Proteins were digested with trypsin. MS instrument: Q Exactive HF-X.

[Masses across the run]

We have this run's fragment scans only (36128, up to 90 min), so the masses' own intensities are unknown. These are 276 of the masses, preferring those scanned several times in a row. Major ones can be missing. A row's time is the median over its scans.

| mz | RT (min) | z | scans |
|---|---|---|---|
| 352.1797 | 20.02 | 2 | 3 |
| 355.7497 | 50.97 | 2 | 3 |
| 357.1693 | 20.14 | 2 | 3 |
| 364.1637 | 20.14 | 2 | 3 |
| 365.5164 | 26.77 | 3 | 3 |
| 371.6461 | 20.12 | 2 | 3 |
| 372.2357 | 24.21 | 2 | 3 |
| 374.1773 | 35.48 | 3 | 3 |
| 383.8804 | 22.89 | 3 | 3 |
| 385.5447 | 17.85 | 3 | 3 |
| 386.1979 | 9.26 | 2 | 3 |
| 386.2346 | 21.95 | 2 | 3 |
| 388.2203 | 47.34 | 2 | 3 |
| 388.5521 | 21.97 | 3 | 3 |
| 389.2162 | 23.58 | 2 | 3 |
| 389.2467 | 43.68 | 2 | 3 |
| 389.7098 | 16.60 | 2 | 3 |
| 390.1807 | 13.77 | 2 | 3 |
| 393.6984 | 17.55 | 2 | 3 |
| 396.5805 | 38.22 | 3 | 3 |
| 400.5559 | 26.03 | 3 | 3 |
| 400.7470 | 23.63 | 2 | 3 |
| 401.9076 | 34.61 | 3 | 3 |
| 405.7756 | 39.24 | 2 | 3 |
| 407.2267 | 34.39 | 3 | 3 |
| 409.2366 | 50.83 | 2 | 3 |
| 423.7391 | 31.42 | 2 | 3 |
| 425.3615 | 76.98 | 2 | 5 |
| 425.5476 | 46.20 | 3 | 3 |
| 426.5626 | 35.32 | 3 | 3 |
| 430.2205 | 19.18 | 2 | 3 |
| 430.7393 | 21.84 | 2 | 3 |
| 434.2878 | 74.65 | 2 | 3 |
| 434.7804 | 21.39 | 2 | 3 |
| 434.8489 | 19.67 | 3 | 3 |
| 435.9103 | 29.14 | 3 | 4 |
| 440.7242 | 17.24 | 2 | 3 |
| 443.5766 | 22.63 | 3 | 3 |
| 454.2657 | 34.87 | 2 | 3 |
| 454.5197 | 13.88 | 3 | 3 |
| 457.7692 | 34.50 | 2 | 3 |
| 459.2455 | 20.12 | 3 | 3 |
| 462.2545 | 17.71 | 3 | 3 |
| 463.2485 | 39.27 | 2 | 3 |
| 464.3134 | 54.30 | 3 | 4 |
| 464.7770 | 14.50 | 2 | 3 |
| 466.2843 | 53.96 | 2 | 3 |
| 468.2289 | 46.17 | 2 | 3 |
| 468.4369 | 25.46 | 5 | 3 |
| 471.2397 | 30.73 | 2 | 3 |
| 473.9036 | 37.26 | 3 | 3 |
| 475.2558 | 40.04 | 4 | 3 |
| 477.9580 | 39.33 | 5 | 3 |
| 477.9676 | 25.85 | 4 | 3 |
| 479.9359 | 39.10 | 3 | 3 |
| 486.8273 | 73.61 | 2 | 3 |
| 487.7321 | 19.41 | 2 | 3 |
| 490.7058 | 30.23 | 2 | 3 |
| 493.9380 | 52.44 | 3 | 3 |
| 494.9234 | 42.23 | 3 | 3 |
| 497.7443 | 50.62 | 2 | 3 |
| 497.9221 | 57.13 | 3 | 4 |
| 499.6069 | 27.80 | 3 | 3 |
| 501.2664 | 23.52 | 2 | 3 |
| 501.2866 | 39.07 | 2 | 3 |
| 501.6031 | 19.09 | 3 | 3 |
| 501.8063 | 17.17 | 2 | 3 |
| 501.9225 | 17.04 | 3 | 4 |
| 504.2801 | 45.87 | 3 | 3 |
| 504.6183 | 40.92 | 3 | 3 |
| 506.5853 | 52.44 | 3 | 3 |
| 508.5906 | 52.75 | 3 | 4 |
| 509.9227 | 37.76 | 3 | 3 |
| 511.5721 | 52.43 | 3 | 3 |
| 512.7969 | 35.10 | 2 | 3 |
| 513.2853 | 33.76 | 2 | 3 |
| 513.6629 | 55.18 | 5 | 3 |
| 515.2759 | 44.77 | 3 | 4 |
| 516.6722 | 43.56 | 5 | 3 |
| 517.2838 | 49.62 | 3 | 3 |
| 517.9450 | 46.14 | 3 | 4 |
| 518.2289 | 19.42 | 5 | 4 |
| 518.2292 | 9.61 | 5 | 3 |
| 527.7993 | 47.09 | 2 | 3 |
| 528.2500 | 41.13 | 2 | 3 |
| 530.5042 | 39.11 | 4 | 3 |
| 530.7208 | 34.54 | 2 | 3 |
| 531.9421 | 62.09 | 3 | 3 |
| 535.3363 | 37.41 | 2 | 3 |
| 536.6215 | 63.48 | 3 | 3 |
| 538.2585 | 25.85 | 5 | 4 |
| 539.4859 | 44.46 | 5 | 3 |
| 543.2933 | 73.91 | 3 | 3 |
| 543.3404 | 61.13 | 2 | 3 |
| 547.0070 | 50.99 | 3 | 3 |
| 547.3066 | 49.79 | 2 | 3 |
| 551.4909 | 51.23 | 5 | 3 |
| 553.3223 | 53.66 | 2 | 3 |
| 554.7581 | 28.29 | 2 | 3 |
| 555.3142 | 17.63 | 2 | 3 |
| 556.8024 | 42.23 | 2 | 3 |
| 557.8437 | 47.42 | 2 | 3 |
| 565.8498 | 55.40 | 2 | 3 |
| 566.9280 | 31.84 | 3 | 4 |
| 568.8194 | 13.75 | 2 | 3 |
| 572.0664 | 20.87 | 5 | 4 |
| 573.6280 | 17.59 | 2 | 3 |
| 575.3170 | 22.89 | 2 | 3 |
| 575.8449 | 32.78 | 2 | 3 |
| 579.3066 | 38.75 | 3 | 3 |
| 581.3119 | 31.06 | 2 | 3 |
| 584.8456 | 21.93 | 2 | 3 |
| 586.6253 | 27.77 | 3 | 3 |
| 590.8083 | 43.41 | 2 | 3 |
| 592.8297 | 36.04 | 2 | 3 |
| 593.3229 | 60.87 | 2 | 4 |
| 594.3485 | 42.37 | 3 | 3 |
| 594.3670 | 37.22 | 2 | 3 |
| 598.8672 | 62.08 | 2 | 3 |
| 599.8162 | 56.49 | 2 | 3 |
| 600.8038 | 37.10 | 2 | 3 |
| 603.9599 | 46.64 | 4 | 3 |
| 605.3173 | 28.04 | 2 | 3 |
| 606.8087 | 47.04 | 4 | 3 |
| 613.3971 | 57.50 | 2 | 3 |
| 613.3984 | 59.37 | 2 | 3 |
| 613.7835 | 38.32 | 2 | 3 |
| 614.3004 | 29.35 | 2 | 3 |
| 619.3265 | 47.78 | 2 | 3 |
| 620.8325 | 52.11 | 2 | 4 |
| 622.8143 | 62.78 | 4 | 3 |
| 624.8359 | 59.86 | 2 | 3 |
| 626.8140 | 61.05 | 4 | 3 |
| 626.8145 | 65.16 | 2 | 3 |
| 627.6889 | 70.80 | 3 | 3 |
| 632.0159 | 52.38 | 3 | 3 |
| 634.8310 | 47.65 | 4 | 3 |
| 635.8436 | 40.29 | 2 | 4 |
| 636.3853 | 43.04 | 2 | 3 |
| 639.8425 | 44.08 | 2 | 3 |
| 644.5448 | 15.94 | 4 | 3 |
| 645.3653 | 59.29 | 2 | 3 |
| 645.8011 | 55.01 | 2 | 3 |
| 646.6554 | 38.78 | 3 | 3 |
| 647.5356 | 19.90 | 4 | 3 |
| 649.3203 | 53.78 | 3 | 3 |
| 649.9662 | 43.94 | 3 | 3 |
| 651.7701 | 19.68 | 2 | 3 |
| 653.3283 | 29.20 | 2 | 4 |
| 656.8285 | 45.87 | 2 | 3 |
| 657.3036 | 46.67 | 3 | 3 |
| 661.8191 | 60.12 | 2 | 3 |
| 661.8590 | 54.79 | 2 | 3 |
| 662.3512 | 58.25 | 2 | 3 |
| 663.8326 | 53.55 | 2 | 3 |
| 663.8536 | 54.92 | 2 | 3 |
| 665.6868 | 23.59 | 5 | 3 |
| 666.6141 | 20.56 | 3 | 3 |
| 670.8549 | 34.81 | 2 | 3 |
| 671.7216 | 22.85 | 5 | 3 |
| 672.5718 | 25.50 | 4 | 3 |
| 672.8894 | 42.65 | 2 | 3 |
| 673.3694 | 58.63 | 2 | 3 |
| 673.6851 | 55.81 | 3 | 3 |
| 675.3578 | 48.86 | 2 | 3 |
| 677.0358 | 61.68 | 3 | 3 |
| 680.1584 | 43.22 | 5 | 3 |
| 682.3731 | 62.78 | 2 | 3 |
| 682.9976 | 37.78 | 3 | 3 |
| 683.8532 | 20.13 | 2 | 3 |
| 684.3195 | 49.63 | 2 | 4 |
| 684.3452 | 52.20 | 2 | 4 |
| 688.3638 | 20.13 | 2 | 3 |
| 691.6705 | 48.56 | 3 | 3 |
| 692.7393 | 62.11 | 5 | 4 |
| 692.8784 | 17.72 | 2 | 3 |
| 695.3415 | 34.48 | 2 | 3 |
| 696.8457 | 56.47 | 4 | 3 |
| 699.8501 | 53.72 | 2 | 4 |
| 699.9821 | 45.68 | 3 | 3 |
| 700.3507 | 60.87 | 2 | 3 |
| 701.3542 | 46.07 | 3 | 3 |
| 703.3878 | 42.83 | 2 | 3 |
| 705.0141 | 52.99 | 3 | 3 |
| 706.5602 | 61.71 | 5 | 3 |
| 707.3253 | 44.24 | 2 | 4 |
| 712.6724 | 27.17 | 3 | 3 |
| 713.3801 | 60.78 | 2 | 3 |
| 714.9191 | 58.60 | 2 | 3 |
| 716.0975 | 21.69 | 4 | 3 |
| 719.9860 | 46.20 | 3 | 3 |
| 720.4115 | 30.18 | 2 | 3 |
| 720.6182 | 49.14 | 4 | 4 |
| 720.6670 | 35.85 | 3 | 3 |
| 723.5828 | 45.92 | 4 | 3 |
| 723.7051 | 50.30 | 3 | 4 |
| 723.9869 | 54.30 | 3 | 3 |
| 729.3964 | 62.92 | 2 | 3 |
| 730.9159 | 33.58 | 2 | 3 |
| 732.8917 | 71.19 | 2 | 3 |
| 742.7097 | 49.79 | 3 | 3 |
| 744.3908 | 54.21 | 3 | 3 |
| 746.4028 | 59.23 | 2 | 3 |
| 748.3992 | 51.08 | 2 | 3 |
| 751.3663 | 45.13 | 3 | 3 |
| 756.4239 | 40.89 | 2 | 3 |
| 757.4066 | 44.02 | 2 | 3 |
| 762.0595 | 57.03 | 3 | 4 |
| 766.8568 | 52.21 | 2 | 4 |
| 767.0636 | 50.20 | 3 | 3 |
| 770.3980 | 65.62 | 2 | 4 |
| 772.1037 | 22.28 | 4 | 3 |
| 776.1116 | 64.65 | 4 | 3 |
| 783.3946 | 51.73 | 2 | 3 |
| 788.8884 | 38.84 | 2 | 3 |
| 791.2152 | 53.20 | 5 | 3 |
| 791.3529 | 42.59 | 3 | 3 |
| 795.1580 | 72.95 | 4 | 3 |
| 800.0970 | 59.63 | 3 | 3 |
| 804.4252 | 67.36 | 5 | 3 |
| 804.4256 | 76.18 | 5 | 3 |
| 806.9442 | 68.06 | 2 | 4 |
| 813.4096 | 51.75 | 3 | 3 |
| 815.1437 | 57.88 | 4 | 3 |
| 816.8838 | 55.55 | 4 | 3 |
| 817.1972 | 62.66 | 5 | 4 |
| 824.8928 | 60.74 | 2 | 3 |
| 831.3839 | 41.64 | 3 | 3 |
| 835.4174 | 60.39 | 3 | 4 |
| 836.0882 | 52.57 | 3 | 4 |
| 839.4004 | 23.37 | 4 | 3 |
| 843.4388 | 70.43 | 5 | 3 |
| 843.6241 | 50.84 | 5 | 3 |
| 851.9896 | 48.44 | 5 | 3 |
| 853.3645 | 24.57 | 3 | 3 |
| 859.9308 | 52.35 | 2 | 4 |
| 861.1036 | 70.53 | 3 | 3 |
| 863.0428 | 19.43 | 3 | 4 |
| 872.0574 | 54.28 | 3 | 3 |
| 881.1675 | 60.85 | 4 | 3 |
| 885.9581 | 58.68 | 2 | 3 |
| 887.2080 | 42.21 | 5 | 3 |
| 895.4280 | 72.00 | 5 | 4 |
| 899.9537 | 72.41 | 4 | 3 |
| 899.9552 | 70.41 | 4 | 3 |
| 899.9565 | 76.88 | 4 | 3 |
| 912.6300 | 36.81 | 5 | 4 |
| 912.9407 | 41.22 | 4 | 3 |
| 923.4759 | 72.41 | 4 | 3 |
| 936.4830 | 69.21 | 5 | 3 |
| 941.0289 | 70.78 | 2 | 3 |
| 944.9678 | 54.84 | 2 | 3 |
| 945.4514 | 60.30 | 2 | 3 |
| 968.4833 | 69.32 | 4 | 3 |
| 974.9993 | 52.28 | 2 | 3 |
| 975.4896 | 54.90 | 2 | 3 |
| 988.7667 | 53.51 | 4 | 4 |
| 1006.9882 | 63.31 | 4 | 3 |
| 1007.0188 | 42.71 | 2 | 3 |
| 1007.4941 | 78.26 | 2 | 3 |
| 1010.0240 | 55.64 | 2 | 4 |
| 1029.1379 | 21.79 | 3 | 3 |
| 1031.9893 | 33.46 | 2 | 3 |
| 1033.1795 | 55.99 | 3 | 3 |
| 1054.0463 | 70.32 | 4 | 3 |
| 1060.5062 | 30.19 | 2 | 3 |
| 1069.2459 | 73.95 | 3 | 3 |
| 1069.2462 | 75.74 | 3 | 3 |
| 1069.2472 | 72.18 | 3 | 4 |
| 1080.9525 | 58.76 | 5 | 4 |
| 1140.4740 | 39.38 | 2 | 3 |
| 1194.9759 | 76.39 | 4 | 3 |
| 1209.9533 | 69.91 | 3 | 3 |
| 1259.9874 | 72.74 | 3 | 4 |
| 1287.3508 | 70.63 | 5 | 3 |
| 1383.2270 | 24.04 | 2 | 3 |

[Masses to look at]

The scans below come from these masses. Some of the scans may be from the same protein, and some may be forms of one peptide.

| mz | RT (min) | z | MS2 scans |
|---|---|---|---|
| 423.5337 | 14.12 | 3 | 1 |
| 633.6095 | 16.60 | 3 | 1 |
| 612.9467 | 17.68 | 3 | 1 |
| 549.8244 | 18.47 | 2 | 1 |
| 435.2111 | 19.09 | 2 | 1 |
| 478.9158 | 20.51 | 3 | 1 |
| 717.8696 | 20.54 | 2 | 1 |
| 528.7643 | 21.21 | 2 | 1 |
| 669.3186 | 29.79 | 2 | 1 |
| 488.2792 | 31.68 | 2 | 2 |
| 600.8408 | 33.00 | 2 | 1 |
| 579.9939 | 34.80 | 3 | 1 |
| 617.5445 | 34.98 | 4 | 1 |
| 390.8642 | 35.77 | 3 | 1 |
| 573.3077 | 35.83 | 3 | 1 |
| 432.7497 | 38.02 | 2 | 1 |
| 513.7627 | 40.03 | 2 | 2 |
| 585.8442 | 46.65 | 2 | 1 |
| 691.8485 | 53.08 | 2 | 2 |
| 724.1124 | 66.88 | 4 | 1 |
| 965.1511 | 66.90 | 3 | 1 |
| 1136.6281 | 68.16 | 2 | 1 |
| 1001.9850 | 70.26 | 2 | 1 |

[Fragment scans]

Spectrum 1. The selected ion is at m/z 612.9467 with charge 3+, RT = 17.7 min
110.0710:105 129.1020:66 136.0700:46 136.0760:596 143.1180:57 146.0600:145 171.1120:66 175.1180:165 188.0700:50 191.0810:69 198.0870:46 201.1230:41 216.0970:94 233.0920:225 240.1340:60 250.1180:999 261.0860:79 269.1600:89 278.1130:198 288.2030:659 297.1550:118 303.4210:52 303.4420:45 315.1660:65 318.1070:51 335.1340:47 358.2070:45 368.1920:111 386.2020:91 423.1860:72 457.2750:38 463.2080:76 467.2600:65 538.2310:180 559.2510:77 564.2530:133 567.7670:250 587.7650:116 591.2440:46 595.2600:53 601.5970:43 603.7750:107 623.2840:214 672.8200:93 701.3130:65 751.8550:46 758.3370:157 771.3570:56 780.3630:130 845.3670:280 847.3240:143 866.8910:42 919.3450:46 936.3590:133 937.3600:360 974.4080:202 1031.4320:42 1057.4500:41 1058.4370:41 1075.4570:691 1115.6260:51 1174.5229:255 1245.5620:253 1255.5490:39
Likeliest peptide: NYGGTVAVTESGHTC[Carbamidomethyl]QR (prob. 99%)
What each peak is: 175.1180 is y1; 463.2080 is y3; 564.2530 is y4; 701.3130 is y5; 758.3370 is y6; 845.3670 is y7; 423.1860 is y7++; 974.4080 is y8; 1075.4570 is y9; 538.2310 is y9++; 1174.5229 is y10; 587.7650 is y10++; 1245.5620 is y11; 623.2840 is y11++; 672.8200 is y12++; 751.8550 is y14++; 780.3630 is y15++; 278.1130 is b2; 335.1340 is b3; 1057.4500 is y9-H2O; 1058.4370 is y9-NH3; 771.3570 is y15-H2O++; 261.0860 is b2-NH3; 318.1070 is b3-NH3; 250.1180 is a2; 143.1180 is internal VA-CO; 171.1120 is internal VA; 198.0870 is internal GGT-H2O; 201.1230 is internal TV; 216.0970 is internal GGT; 315.1660 is internal GGTV; 110.0710 is immonium H; 136.0760 is immonium Y

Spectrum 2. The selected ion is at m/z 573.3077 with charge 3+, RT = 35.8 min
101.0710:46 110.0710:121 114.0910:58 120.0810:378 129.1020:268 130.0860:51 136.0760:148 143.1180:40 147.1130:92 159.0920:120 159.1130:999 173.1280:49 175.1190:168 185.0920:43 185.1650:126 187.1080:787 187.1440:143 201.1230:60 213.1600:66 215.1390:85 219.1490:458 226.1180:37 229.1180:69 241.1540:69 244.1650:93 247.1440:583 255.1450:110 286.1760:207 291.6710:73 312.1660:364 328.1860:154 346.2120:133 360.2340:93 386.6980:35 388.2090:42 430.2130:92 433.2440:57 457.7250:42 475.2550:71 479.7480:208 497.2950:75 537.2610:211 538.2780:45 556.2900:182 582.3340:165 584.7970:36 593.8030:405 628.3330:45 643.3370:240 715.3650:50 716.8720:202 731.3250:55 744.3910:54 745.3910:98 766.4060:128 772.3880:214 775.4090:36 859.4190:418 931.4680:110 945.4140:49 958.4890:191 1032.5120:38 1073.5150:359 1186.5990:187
Likeliest peptide: SVVFVIDVSGSMHGRK (prob. 99%)
What each peak is: 147.1130 is y1; 360.2340 is y3; 497.2950 is y4; 628.3330 is y5; 715.3650 is y6; 772.3880 is y7; 386.6980 is y7++; 859.4190 is y8; 430.2130 is y8++; 958.4890 is y9; 479.7480 is y9++; 1073.5150 is y10; 537.2610 is y10++; 1186.5990 is y11; 593.8030 is y11++; 643.3370 is y12++; 716.8720 is y13++; 766.4060 is y14++; 187.1080 is b2; 286.1760 is b3; 433.2440 is b4; 129.1020 is y1-H2O; 130.0860 is y1-NH3; 584.7970 is y11-H2O++; 159.1130 is a2; 185.1650 is internal VI-CO; 201.1230 is internal ID-CO; 213.1600 is internal VI; 219.1490 is internal VF-CO; 229.1180 is internal ID; 247.1440 is internal VF; 328.1860 is internal VID; 346.2120 is internal VVF; 475.2550 is internal FVID; 110.0710 is immonium H; 120.0810 is immonium F

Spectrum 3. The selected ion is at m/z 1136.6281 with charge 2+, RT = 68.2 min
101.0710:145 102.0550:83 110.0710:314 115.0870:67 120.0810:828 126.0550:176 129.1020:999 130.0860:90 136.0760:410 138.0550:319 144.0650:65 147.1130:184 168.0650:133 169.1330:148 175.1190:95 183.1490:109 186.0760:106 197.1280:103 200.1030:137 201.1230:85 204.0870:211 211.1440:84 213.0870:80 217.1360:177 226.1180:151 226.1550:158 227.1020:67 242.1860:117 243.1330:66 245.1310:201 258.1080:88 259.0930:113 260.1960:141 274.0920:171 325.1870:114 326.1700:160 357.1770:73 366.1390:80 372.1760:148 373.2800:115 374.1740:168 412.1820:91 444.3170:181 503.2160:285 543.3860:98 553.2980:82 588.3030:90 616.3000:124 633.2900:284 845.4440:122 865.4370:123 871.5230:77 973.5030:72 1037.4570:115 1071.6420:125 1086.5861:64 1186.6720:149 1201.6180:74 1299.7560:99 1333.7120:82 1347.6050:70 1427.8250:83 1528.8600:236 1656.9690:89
Likeliest peptide: MLEELKTQLDSLAQEVALLK (prob. 99%)
What each peak is: 147.1130 is y1; 260.1960 is y2; 373.2800 is y3; 444.3170 is y4; 543.3860 is y5; 871.5230 is y8; 1071.6420 is y10; 1186.6720 is y11; 1299.7560 is y12; 1427.8250 is y13; 1528.8600 is y14; 1656.9690 is y15; 245.1310 is b2; 374.1740 is b3; 503.2160 is b4; 616.3000 is b5; 845.4440 is b7; 973.5030 is b8; 1086.5861 is b9; 1201.6180 is b10; 865.4370 is b15++; 129.1020 is y1-H2O; 130.0860 is y1-NH3; 242.1860 is y2-H2O; 217.1360 is a2; 588.3030 is a5; 357.1770 is internal QLD; 372.1760 is internal LEE; 101.0710 is immonium Q; 102.0550 is immonium E

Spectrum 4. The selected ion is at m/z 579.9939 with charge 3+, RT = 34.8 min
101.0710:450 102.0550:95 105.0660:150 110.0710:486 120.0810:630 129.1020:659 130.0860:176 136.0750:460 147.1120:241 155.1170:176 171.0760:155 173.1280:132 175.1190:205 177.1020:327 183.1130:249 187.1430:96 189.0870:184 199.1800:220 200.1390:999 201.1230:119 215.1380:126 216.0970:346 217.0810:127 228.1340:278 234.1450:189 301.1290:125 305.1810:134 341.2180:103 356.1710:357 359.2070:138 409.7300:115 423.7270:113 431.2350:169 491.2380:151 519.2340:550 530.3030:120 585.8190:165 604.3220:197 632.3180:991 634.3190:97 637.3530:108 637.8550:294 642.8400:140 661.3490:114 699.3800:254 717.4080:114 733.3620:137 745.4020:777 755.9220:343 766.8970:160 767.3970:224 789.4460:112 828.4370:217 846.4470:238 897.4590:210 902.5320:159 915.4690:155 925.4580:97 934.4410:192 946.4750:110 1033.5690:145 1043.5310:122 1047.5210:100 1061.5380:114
Likeliest peptide: NLLLNHMIKDQLASK (prob. 99%)
What each peak is: 147.1120 is y1; 234.1450 is y2; 305.1810 is y3; 661.3490 is y6; 789.4460 is y7; 902.5320 is y8; 1033.5690 is y9; 585.8190 is y10++; 642.8400 is y11++; 699.3800 is y12++; 755.9220 is y13++; 228.1340 is b2; 341.2180 is b3; 717.4080 is b12++; 129.1020 is y1-H2O; 130.0860 is y1-NH3; 201.1230 is y4-NH3++; 634.3190 is y11-NH3++; 530.3030 is b9-H2O++; 200.1390 is a2; 101.0710 is immonium Q; 110.0710 is immonium H

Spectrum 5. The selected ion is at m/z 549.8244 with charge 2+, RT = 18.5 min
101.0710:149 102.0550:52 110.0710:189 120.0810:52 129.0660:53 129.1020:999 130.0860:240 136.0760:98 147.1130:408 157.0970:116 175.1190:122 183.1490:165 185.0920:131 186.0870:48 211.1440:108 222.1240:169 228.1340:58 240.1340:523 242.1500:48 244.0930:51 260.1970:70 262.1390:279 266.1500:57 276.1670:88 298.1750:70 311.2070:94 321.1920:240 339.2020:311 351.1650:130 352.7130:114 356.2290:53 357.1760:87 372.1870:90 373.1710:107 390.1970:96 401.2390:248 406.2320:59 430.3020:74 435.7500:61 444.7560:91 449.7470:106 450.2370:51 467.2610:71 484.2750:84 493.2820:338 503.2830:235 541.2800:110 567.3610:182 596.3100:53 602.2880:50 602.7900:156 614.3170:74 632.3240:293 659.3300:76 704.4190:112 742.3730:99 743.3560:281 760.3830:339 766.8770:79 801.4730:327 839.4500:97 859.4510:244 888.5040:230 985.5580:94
Likeliest peptide: LPSPHHGLLK (prob. 99%)
What each peak is: 147.1130 is y1; 260.1970 is y2; 430.3020 is y4; 567.3610 is y5; 704.4190 is y6; 352.7130 is y6++; 801.4730 is y7; 401.2390 is y7++; 888.5040 is y8; 444.7560 is y8++; 985.5580 is y9; 493.2820 is y9++; 211.1440 is b2; 298.1750 is b3; 839.4500 is b8; 129.1020 is y1-H2O; 130.0860 is y1-NH3; 435.7500 is y8-H2O++; 484.2750 is y9-H2O++; 183.1490 is a2; 110.0710 is immonium H

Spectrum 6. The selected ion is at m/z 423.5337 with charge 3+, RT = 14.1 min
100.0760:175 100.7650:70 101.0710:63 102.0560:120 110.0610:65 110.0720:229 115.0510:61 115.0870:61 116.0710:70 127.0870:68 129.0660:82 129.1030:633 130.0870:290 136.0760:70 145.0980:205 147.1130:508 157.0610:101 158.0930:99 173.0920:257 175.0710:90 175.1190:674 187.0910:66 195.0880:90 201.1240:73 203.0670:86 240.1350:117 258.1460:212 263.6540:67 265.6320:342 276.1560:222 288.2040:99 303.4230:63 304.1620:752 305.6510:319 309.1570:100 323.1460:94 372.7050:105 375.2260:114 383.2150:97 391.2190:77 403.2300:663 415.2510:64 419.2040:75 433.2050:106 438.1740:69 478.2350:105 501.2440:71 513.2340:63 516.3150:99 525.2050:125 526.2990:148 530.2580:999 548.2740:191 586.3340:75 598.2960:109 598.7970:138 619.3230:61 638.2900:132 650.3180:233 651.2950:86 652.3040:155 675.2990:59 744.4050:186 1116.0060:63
Likeliest peptide: SDGHQLTPEER (prob. 98%)
What each peak is: 175.1190 is y1; 304.1620 is y2; 433.2050 is y3; 530.2580 is y4; 265.6320 is y4++; 203.0670 is b2; 525.2050 is b5; 638.2900 is b6; 158.0930 is y1-NH3; 513.2340 is y4-NH3; 175.0710 is a2; 323.1460 is internal GHQ; 438.1740 is internal DGHQ; 101.0710 is immonium Q; 102.0560 is immonium E; 110.0720 is immonium H

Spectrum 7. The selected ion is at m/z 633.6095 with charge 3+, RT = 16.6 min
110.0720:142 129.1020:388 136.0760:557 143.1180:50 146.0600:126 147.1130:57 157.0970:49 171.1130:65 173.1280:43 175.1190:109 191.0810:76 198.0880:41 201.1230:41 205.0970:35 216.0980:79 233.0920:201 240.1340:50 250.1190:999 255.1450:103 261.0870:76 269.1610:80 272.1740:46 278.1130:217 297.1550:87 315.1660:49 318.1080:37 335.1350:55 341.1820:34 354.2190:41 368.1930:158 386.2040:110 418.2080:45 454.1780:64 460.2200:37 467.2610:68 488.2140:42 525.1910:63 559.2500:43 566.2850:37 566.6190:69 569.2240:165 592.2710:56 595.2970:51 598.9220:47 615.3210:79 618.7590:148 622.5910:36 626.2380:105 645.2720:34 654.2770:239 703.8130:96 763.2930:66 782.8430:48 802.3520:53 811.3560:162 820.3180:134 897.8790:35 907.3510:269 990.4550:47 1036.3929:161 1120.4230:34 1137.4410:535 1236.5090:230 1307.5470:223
Against scan 1, the neutral mass is about 61.99 Da heavier. The peaks in common include scan 1's b2, b3 and y1. Shifted by that mass: that scan's y3 to 525.1910, y4 to 626.2380, y5 to 763.2930, y6 to 820.3180, y7 to 907.3510.
Likeliest peptide: NYGGTVAVTESGHTC[Cysteinyl]QR (prob. 90%)
What each peak is: 175.1190 is y1; 525.1910 is y3; 626.2380 is y4; 763.2930 is y5; 820.3180 is y6; 907.3510 is y7; 454.1780 is y7++; 1036.3929 is y8; 1137.4410 is y9; 569.2240 is y9++; 1236.5090 is y10; 618.7590 is y10++; 1307.5470 is y11; 654.2770 is y11++; 703.8130 is y12++; 782.8430 is y14++; 811.3560 is y15++; 278.1130 is b2; 335.1350 is b3; 592.2710 is b6; 1120.4230 is y9-NH3; 645.2720 is y11-H2O++; 802.3520 is y15-H2O++; 261.0870 is b2-NH3; 318.1080 is b3-NH3; 250.1190 is a2; 143.1180 is internal VA-CO; 171.1130 is internal VA; 173.1280 is internal TV-CO; 198.0880 is internal GGT-H2O; 201.1230 is internal TV; 216.0980 is internal GGT; 315.1660 is internal GGTV; 110.0720 is immonium H; 136.0760 is immonium Y

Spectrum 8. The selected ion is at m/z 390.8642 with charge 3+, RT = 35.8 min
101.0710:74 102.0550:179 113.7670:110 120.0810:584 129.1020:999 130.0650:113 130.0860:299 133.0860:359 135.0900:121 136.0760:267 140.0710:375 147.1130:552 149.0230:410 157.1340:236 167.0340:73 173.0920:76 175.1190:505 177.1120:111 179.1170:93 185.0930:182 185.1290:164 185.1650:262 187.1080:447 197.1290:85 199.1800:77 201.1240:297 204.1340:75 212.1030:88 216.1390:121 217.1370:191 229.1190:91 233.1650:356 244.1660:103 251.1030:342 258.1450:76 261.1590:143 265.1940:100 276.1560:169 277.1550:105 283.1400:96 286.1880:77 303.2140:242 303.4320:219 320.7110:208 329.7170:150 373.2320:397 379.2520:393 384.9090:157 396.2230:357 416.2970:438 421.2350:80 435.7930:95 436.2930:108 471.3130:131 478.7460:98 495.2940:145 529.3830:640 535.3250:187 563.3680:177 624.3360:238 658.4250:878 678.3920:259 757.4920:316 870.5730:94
Likeliest peptide: DVDYDFLKR (prob. 99%)
What each peak is: 175.1190 is y1; 303.2140 is y2; 416.2970 is y3; 563.3680 is y4; 678.3920 is y5; 421.2350 is y6++; 478.7460 is y7++; 286.1880 is y2-NH3; 187.1080 is a2; 120.0810 is immonium F; 136.0760 is immonium Y

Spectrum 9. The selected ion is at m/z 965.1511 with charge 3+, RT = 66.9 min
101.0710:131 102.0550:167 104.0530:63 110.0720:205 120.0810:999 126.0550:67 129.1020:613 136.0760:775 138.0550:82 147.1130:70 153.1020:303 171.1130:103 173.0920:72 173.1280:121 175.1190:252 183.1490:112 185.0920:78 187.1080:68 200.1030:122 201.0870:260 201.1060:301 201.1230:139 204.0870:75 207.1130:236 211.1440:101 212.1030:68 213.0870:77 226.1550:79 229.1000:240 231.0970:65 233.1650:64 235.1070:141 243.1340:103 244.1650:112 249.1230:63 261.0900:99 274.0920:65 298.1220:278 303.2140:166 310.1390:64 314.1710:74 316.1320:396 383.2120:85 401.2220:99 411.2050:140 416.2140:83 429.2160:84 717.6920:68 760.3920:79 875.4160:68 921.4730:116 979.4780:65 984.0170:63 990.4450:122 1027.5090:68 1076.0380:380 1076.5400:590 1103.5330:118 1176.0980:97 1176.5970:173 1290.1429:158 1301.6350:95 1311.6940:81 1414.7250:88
Likeliest peptide: MELSDEVREVLLQTFLDDTSPGDKR (prob. 90%)
What each peak is: 175.1190 is y1; 303.2140 is y2; 760.3920 is y7; 875.4160 is y8; 990.4450 is y9; 1103.5330 is y10; 261.0900 is b2; 1301.6350 is b11; 1414.7250 is b12; 101.0710 is immonium Q; 102.0550 is immonium E; 104.0530 is immonium M; 120.0810 is immonium F

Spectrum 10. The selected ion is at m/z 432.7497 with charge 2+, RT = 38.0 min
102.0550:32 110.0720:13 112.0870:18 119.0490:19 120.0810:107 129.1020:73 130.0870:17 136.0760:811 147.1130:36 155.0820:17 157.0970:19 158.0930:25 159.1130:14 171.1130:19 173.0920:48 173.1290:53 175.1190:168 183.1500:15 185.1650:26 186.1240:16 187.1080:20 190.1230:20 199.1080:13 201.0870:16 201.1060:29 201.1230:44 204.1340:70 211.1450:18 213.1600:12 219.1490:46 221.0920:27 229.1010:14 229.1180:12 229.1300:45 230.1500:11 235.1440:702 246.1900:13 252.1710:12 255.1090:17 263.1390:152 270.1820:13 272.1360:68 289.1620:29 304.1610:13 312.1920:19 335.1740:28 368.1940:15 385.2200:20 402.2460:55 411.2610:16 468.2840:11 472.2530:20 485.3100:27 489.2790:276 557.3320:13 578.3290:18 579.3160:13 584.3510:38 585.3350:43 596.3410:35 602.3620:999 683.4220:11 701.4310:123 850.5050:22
Likeliest peptide: YVLSLNR (prob. 99%)
What each peak is: 175.1190 is y1; 289.1620 is y2; 402.2460 is y3; 489.2790 is y4; 602.3620 is y5; 701.4310 is y6; 263.1390 is b2; 158.0930 is y1-NH3; 272.1360 is y2-NH3; 385.2200 is y3-NH3; 472.2530 is y4-NH3; 584.3510 is y5-H2O; 585.3350 is y5-NH3; 683.4220 is y6-H2O; 235.1440 is a2; 173.1290 is internal LS-CO; 185.1650 is internal VL-CO; 201.1230 is internal LS; 213.1600 is internal VL; 112.0870 is immonium R-NH3; 136.0760 is immonium Y

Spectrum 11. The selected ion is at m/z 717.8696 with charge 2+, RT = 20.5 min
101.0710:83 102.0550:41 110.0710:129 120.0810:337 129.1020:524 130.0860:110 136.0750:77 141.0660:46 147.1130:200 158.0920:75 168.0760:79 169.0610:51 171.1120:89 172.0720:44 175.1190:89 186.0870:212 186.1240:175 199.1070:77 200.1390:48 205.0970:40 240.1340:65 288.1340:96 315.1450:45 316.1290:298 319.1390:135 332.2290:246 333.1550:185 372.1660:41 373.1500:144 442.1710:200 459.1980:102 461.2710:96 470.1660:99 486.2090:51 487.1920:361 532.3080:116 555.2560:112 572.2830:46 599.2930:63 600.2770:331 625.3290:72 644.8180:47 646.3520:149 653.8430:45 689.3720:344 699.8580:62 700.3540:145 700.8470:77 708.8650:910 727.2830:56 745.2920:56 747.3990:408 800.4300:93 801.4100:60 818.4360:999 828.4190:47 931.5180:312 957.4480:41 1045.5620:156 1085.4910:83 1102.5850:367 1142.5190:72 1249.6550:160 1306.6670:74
Likeliest peptide: QGFGNIATNAEGKK (prob. 99%)
What each peak is: 147.1130 is y1; 332.2290 is y3; 461.2710 is y4; 532.3080 is y5; 646.3520 is y6; 747.3990 is y7; 818.4360 is y8; 931.5180 is y9; 1045.5620 is y10; 1102.5850 is y11; 1249.6550 is y12; 625.3290 is y12++; 1306.6670 is y13; 653.8430 is y13++; 186.0870 is b2; 333.1550 is b3; 644.8180 is b13++; 129.1020 is y1-H2O; 130.0860 is y1-NH3; 800.4300 is y8-H2O; 801.4100 is y8-NH3; 168.0760 is b2-H2O; 169.0610 is b2-NH3; 315.1450 is b3-H2O; 316.1290 is b3-NH3; 372.1660 is b4-H2O; 373.1500 is b4-NH3; 486.2090 is b5-H2O; 487.1920 is b5-NH3; 599.2930 is b6-H2O; 600.2770 is b6-NH3; 957.4480 is b10-NH3; 1085.4910 is b11-H2O; 1142.5190 is b12-H2O; 101.0710 is a1; 158.0920 is a2; 708.8650 is precursor-H2O++; 172.0720 is internal GN; 186.1240 is internal GK; 205.0970 is internal GF; 319.1390 is internal FGN; 102.0550 is immonium E; 120.0810 is immonium F

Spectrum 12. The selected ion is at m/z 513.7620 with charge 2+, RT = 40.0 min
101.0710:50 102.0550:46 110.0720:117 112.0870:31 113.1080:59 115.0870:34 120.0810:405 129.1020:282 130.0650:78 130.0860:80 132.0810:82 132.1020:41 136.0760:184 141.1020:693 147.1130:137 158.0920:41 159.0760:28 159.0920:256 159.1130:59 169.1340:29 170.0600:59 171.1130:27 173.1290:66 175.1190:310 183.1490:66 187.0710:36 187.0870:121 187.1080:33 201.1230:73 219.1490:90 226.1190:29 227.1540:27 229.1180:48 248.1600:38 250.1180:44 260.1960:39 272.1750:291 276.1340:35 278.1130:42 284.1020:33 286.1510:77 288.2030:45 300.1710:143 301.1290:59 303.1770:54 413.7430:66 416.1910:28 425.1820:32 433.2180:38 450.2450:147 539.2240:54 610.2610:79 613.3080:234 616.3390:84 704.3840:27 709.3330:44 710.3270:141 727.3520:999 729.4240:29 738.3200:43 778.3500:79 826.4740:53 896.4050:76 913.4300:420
Likeliest peptide: IWNYFQR (prob. 99%)
What each peak is: 175.1190 is y1; 303.1770 is y2; 450.2450 is y3; 613.3080 is y4; 727.3520 is y5; 913.4300 is y6; 300.1710 is b2; 158.0920 is y1-NH3; 286.1510 is y2-NH3; 433.2180 is y3-NH3; 710.3270 is y5-NH3; 896.4050 is y6-NH3; 272.1750 is a2; 250.1180 is internal NY-CO; 276.1340 is internal FQ; 278.1130 is internal NY; 301.1290 is internal WN; 425.1820 is internal NYF; 101.0710 is immonium Q; 112.0870 is immonium R-NH3; 120.0810 is immonium F; 136.0760 is immonium Y; 159.0920 is immonium W

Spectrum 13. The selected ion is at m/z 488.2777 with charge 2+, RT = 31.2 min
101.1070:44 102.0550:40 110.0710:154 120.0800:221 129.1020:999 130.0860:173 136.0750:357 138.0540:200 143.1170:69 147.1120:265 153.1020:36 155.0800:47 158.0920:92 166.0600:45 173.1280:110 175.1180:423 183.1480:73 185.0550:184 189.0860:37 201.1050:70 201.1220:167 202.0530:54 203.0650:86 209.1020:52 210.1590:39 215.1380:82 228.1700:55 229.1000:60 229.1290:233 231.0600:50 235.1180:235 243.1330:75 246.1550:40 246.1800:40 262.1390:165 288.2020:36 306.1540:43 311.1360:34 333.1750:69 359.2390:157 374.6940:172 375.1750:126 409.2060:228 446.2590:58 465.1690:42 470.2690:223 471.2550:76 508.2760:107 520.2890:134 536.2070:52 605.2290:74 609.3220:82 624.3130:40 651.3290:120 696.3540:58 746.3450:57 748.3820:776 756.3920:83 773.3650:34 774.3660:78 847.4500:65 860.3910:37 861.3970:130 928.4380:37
Likeliest peptide: KVPMMTLR (prob. 99%)
What each peak is: 175.1180 is y1; 288.2020 is y2; 520.2890 is y4; 651.3290 is y5; 748.3820 is y6; 374.6940 is y6++; 847.4500 is y7; 228.1700 is b2; 158.0920 is y1-NH3; 210.1590 is b2-H2O; 101.1070 is a1

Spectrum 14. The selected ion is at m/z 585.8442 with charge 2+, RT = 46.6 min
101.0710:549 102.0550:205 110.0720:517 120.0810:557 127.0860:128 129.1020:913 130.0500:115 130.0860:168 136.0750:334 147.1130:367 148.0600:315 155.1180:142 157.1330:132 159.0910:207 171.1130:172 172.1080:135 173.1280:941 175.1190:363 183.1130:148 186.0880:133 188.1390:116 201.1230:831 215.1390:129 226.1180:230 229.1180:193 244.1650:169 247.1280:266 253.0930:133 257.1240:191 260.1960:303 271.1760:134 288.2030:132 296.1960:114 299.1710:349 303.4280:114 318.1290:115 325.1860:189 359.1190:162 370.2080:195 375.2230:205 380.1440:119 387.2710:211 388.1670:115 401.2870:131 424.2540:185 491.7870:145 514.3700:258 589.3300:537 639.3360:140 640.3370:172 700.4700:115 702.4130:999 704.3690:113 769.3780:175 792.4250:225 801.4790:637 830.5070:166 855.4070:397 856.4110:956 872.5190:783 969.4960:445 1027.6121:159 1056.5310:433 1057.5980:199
Likeliest peptide: LGQAVLSDVLR (prob. 99%)
What each peak is: 175.1190 is y1; 288.2030 is y2; 387.2710 is y3; 589.3300 is y5; 702.4130 is y6; 801.4790 is y7; 872.5190 is y8; 1057.5980 is y10; 171.1130 is b2; 299.1710 is b3; 370.2080 is b4; 491.7870 is y9-H2O++; 271.1760 is a3; 257.1240 is internal GQA; 101.0710 is immonium Q

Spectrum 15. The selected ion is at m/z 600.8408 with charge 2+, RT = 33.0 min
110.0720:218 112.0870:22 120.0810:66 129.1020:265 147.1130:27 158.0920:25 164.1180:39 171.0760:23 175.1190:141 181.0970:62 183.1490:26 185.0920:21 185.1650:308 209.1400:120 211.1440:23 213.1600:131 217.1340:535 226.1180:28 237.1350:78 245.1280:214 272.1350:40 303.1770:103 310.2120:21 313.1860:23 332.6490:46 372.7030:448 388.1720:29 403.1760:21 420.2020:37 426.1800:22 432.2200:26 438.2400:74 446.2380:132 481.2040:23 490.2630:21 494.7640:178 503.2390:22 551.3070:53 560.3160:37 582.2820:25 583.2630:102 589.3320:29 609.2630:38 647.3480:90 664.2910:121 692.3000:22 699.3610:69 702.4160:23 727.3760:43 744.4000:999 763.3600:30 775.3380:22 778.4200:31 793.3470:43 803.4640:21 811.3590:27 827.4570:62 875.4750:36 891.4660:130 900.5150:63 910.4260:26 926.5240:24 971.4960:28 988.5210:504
Likeliest peptide: VLPFPSKEQR (prob. 99%)
What each peak is: 175.1190 is y1; 303.1770 is y2; 432.2200 is y3; 560.3160 is y4; 647.3480 is y5; 744.4000 is y6; 372.7030 is y6++; 891.4660 is y7; 446.2380 is y7++; 988.5210 is y8; 494.7640 is y8++; 551.3070 is y9++; 213.1600 is b2; 310.2120 is b3; 158.0920 is y1-NH3; 727.3760 is y6-NH3; 971.4960 is y8-NH3; 185.1650 is a2; 183.1490 is internal LP-CO; 185.0920 is internal PS; 211.1440 is internal LP; 217.1340 is internal PF-CO; 245.1280 is internal PF; 313.1860 is internal PSK; 112.0870 is immonium R-NH3; 120.0810 is immonium F

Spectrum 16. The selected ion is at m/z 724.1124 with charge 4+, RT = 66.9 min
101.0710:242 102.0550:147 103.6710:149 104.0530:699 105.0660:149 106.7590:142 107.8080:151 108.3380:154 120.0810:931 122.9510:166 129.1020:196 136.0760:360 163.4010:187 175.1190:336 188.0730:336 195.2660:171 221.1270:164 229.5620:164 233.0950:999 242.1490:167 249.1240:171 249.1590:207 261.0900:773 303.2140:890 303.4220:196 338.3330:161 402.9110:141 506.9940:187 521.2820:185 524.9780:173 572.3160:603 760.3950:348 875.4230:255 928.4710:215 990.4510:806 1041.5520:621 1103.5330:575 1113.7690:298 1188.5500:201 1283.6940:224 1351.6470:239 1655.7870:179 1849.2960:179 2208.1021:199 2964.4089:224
The same neutral mass as scan 9, at another charge and at about the same time. Shared peaks include scan 9's b2, y1, y2, y7, y8, y9 and y10.
Likeliest peptide: MELSDEVREVLLQTFLDDTSPGDKR (prob. 90%)
What each peak is: 175.1190 is y1; 303.2140 is y2; 572.3160 is y5; 760.3950 is y7; 875.4230 is y8; 990.4510 is y9; 1103.5330 is y10; 1351.6470 is y12; 261.0900 is b2; 1188.5500 is b10; 233.0950 is a2; 221.1270 is internal TF-CO; 242.1490 is internal LQ; 249.1240 is internal TF; 101.0710 is immonium Q; 102.0550 is immonium E; 104.0530 is immonium M; 120.0810 is immonium F

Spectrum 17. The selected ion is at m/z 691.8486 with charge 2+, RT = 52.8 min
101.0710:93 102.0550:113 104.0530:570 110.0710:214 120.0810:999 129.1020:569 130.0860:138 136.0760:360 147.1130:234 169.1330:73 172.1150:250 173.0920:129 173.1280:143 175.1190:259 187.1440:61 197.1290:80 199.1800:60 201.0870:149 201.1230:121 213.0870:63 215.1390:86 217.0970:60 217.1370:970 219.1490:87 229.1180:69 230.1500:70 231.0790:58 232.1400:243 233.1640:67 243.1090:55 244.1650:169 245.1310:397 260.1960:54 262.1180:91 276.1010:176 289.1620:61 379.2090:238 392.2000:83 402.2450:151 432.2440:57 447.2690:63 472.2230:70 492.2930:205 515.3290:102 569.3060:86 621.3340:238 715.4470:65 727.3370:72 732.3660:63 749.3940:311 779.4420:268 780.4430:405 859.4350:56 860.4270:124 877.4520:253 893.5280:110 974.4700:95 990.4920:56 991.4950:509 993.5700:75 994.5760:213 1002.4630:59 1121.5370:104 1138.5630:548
Likeliest peptide: MLFNQQELFGR (prob. 99%)
What each peak is: 175.1190 is y1; 232.1400 is y2; 379.2090 is y3; 492.2930 is y4; 621.3340 is y5; 749.3940 is y6; 877.4520 is y7; 991.4950 is y8; 1138.5630 is y9; 245.1310 is b2; 392.2000 is b3; 732.3660 is y6-NH3; 859.4350 is y7-H2O; 860.4270 is y7-NH3; 974.4700 is y8-NH3; 1121.5370 is y9-NH3; 217.1370 is a2; 243.1090 is internal NQ; 262.1180 is internal FN; 101.0710 is immonium Q; 102.0550 is immonium E; 104.0530 is immonium M; 120.0810 is immonium F

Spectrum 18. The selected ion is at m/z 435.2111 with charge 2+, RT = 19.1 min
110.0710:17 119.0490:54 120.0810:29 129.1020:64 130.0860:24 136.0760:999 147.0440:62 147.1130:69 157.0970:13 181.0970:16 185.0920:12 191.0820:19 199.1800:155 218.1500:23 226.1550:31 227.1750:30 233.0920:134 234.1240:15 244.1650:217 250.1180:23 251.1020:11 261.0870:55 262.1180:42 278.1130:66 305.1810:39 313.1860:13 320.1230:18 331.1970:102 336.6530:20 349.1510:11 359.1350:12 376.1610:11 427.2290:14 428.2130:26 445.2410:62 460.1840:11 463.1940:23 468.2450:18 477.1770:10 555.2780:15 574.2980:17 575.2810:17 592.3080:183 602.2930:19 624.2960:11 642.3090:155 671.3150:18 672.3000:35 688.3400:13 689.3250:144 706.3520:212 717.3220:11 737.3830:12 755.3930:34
Likeliest peptide: YNFNSPK (prob. 99%)
What each peak is: 147.1130 is y1; 244.1650 is y2; 331.1970 is y3; 445.2410 is y4; 592.3080 is y5; 706.3520 is y6; 278.1130 is b2; 129.1020 is y1-H2O; 130.0860 is y1-NH3; 226.1550 is y2-H2O; 313.1860 is y3-H2O; 427.2290 is y4-H2O; 428.2130 is y4-NH3; 574.2980 is y5-H2O; 575.2810 is y5-NH3; 688.3400 is y6-H2O; 689.3250 is y6-NH3; 261.0870 is b2-NH3; 250.1180 is a2; 157.0970 is internal SP-CO; 185.0920 is internal SP; 234.1240 is internal NF-CO; 262.1180 is internal NF; 349.1510 is internal FNS; 376.1610 is internal NFN; 463.1940 is internal NFNS; 120.0810 is immonium F; 136.0760 is immonium Y

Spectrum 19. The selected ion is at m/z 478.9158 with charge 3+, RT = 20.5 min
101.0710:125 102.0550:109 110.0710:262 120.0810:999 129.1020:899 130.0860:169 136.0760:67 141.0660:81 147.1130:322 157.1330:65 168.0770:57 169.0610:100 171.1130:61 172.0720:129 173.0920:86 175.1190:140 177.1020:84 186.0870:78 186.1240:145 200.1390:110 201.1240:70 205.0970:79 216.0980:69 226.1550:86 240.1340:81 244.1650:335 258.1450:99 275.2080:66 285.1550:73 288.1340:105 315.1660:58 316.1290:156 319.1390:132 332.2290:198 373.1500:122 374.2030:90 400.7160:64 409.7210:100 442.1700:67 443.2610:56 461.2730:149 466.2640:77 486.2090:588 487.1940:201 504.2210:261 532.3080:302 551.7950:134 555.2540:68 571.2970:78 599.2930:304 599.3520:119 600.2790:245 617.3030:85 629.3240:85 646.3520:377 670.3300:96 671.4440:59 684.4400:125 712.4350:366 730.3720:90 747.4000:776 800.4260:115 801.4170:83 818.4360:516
The same neutral mass as scan 11, in a different charge state and at about the same time. The peaks in common include that scan's b2, y1, y3, y4, y5, y6, y7 and y8.
Likeliest peptide: QGFGNIATNAEGKK (prob. 99%)
What each peak is: 147.1130 is y1; 275.2080 is y2; 332.2290 is y3; 461.2730 is y4; 532.3080 is y5; 646.3520 is y6; 747.4000 is y7; 374.2030 is y7++; 818.4360 is y8; 409.7210 is y8++; 466.2640 is y9++; 551.7950 is y11++; 186.0870 is b2; 504.2210 is b5; 617.3030 is b6; 129.1020 is y1-H2O; 130.0860 is y1-NH3; 443.2610 is y4-H2O; 258.1450 is y5-NH3++; 629.3240 is y6-NH3; 315.1660 is y6-NH3++; 730.3720 is y7-NH3; 800.4260 is y8-H2O; 801.4170 is y8-NH3; 400.7160 is y8-H2O++; 168.0770 is b2-H2O; 169.0610 is b2-NH3; 316.1290 is b3-NH3; 373.1500 is b4-NH3; 486.2090 is b5-H2O; 487.1940 is b5-NH3; 599.2930 is b6-H2O; 600.2790 is b6-NH3; 670.3300 is b7-H2O; 101.0710 is a1; 172.0720 is internal GN; 173.0920 is internal AT; 177.1020 is internal GF-CO; 186.1240 is internal GK; 205.0970 is internal GF; 216.0980 is internal TN; 285.1550 is internal GNI; 319.1390 is internal FGN; 102.0550 is immonium E; 120.0810 is immonium F

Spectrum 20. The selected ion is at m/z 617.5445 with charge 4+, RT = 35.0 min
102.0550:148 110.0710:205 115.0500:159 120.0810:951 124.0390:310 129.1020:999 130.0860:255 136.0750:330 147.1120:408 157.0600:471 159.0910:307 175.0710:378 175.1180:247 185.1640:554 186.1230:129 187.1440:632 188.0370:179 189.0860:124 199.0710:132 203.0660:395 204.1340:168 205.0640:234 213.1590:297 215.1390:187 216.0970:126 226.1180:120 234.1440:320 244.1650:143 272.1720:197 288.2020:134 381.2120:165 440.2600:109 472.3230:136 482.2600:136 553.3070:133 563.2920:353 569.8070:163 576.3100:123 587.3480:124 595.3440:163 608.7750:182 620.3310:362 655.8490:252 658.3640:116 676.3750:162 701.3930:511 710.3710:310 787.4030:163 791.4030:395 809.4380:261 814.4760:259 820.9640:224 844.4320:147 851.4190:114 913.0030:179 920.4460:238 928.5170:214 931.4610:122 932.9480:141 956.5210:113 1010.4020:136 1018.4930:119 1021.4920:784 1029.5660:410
Likeliest peptide: SDTNGKYEDFATSNKVDLTFSK (prob. 99%)
What each peak is: 147.1120 is y1; 234.1440 is y2; 381.2120 is y3; 482.2600 is y4; 595.3440 is y5; 710.3710 is y6; 809.4380 is y7; 569.8070 is y10++; 620.3310 is y11++; 655.8490 is y12++; 851.4190 is y15++; 932.9480 is y16++; 203.0660 is b2; 1010.4020 is b9; 129.1020 is y1-H2O; 130.0860 is y1-NH3; 175.0710 is a2; 102.0550 is immonium E; 120.0810 is immonium F; 136.0750 is immonium Y

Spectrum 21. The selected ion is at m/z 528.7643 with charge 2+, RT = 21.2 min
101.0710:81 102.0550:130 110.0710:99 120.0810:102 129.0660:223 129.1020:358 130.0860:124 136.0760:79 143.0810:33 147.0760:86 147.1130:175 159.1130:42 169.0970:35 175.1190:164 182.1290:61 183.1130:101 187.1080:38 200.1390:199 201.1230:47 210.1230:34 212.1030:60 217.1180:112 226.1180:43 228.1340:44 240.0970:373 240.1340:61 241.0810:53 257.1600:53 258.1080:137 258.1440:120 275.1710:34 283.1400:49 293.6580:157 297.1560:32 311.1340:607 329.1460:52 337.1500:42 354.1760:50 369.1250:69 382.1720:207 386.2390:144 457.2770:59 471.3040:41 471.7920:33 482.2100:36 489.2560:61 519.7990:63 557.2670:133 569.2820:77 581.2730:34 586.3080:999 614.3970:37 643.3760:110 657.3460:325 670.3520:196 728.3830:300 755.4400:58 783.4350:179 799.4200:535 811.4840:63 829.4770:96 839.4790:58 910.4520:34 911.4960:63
Likeliest peptide: EQAAAPGAWR (prob. 99%)
What each peak is: 175.1190 is y1; 489.2560 is y4; 586.3080 is y5; 293.6580 is y5++; 657.3460 is y6; 728.3830 is y7; 799.4200 is y8; 258.1080 is b2; 329.1460 is b3; 569.2820 is y5-NH3; 910.4520 is y9-NH3; 240.0970 is b2-H2O; 241.0810 is b2-NH3; 311.1340 is b3-H2O; 382.1720 is b4-H2O; 102.0550 is a1; 129.0660 is internal GA; 143.0810 is internal AA; 169.0970 is internal AP; 226.1180 is internal APG; 240.1340 is internal AAP; 297.1560 is internal AAPG; 101.0710 is immonium Q
Likely co-fragmented peptide: DRAVDLIQK [z=2] - 147.1130 is y1; 275.1710 is y2; 557.2670 is b5; 670.3520 is b6; 783.4350 is b7; 911.4960 is b8

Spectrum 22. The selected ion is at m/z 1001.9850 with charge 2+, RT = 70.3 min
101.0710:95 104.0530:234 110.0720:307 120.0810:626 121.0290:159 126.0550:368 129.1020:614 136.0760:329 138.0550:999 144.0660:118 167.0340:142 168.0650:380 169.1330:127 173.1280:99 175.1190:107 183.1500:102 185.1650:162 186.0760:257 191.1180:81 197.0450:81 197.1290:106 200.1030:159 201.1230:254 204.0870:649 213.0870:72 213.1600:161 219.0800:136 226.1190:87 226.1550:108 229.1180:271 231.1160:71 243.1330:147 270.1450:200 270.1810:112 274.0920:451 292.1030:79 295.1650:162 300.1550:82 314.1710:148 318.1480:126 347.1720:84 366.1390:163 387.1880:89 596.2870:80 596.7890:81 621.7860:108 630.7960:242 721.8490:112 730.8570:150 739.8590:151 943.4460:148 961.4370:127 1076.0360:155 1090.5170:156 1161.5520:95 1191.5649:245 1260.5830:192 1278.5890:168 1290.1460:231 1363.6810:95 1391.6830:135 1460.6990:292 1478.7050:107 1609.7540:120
Likeliest peptide: DLASLGRDDFTSLSMVLY (prob. 90%)
What each peak is: 295.1650 is y2; 229.1180 is b2; 300.1550 is b3; 387.1880 is b4; 943.4460 is b9; 1090.5170 is b10; 1191.5649 is b11; 596.2870 is b11++; 1278.5890 is b12; 1391.6830 is b13; 1478.7050 is b14; 739.8590 is b14++; 1609.7540 is b15; 1260.5830 is b12-H2O; 630.7960 is b12-H2O++; 1460.6990 is b14-H2O; 730.8570 is b14-H2O++; 201.1230 is a2; 1363.6810 is a13; 318.1480 is internal SMV; 104.0530 is immonium M; 120.0810 is immonium F; 136.0760 is immonium Y; 596.7890 is b11++ M+1

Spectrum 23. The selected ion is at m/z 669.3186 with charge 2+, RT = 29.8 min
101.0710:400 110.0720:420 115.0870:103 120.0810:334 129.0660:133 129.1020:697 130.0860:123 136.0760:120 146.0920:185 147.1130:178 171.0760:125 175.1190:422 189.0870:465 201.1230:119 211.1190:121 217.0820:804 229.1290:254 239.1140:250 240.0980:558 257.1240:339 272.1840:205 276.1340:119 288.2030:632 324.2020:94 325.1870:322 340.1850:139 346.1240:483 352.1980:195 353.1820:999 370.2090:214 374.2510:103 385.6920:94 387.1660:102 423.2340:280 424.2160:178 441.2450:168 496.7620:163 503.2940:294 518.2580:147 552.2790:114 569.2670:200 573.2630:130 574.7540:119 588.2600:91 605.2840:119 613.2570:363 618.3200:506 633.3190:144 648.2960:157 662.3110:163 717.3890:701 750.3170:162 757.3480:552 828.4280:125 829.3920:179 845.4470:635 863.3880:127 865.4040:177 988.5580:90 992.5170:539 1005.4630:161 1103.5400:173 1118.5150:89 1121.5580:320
Likeliest peptide: SEEFQVDEAKR (prob. 99%)
What each peak is: 175.1190 is y1; 374.2510 is y3; 503.2940 is y4; 618.3200 is y5; 717.3890 is y6; 845.4470 is y7; 992.5170 is y8; 496.7620 is y8++; 1121.5580 is y9; 217.0820 is b2; 346.1240 is b3; 828.4280 is y7-NH3; 1103.5400 is y9-H2O; 552.2790 is y9-H2O++; 573.2630 is b10-H2O++; 189.0870 is a2; 101.0710 is immonium Q; 120.0810 is immonium F

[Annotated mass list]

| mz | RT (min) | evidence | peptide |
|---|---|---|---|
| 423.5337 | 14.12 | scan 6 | SDGHQLTPEER |
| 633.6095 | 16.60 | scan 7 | NYGGTVAVTESGHTC[Cysteinyl]QR |
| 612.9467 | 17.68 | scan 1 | NYGGTVAVTESGHTC[Carbamidomethyl]QR |
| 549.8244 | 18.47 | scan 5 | LPSPHHGLLK |
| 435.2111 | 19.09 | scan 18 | YNFNSPK |
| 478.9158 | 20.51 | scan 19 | QGFGNIATNAEGKK |
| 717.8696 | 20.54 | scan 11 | QGFGNIATNAEGKK |
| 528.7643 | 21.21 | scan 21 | EQAAAPGAWR |
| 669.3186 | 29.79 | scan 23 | SEEFQVDEAKR |
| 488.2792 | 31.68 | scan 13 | KVPMMTLR |
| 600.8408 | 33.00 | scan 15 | VLPFPSKEQR |
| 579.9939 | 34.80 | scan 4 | NLLLNHMIKDQLASK |
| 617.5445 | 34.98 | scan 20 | SDTNGKYEDFATSNKVDLTFSK |
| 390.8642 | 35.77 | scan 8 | DVDYDFLKR |
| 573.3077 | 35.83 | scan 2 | SVVFVIDVSGSMHGRK |
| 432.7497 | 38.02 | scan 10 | YVLSLNR |
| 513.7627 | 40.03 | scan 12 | IWNYFQR |
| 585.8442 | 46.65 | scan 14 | LGQAVLSDVLR |
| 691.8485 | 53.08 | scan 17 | MLFNQQELFGR |
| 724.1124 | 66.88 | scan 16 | MELSDEVREVLLQTFLDDTSPGDKR |
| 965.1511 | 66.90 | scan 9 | MELSDEVREVLLQTFLDDTSPGDKR |
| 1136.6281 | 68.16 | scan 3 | MLEELKTQLDSLAQEVALLK |
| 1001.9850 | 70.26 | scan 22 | DLASLGRDDFTSLSMVLY |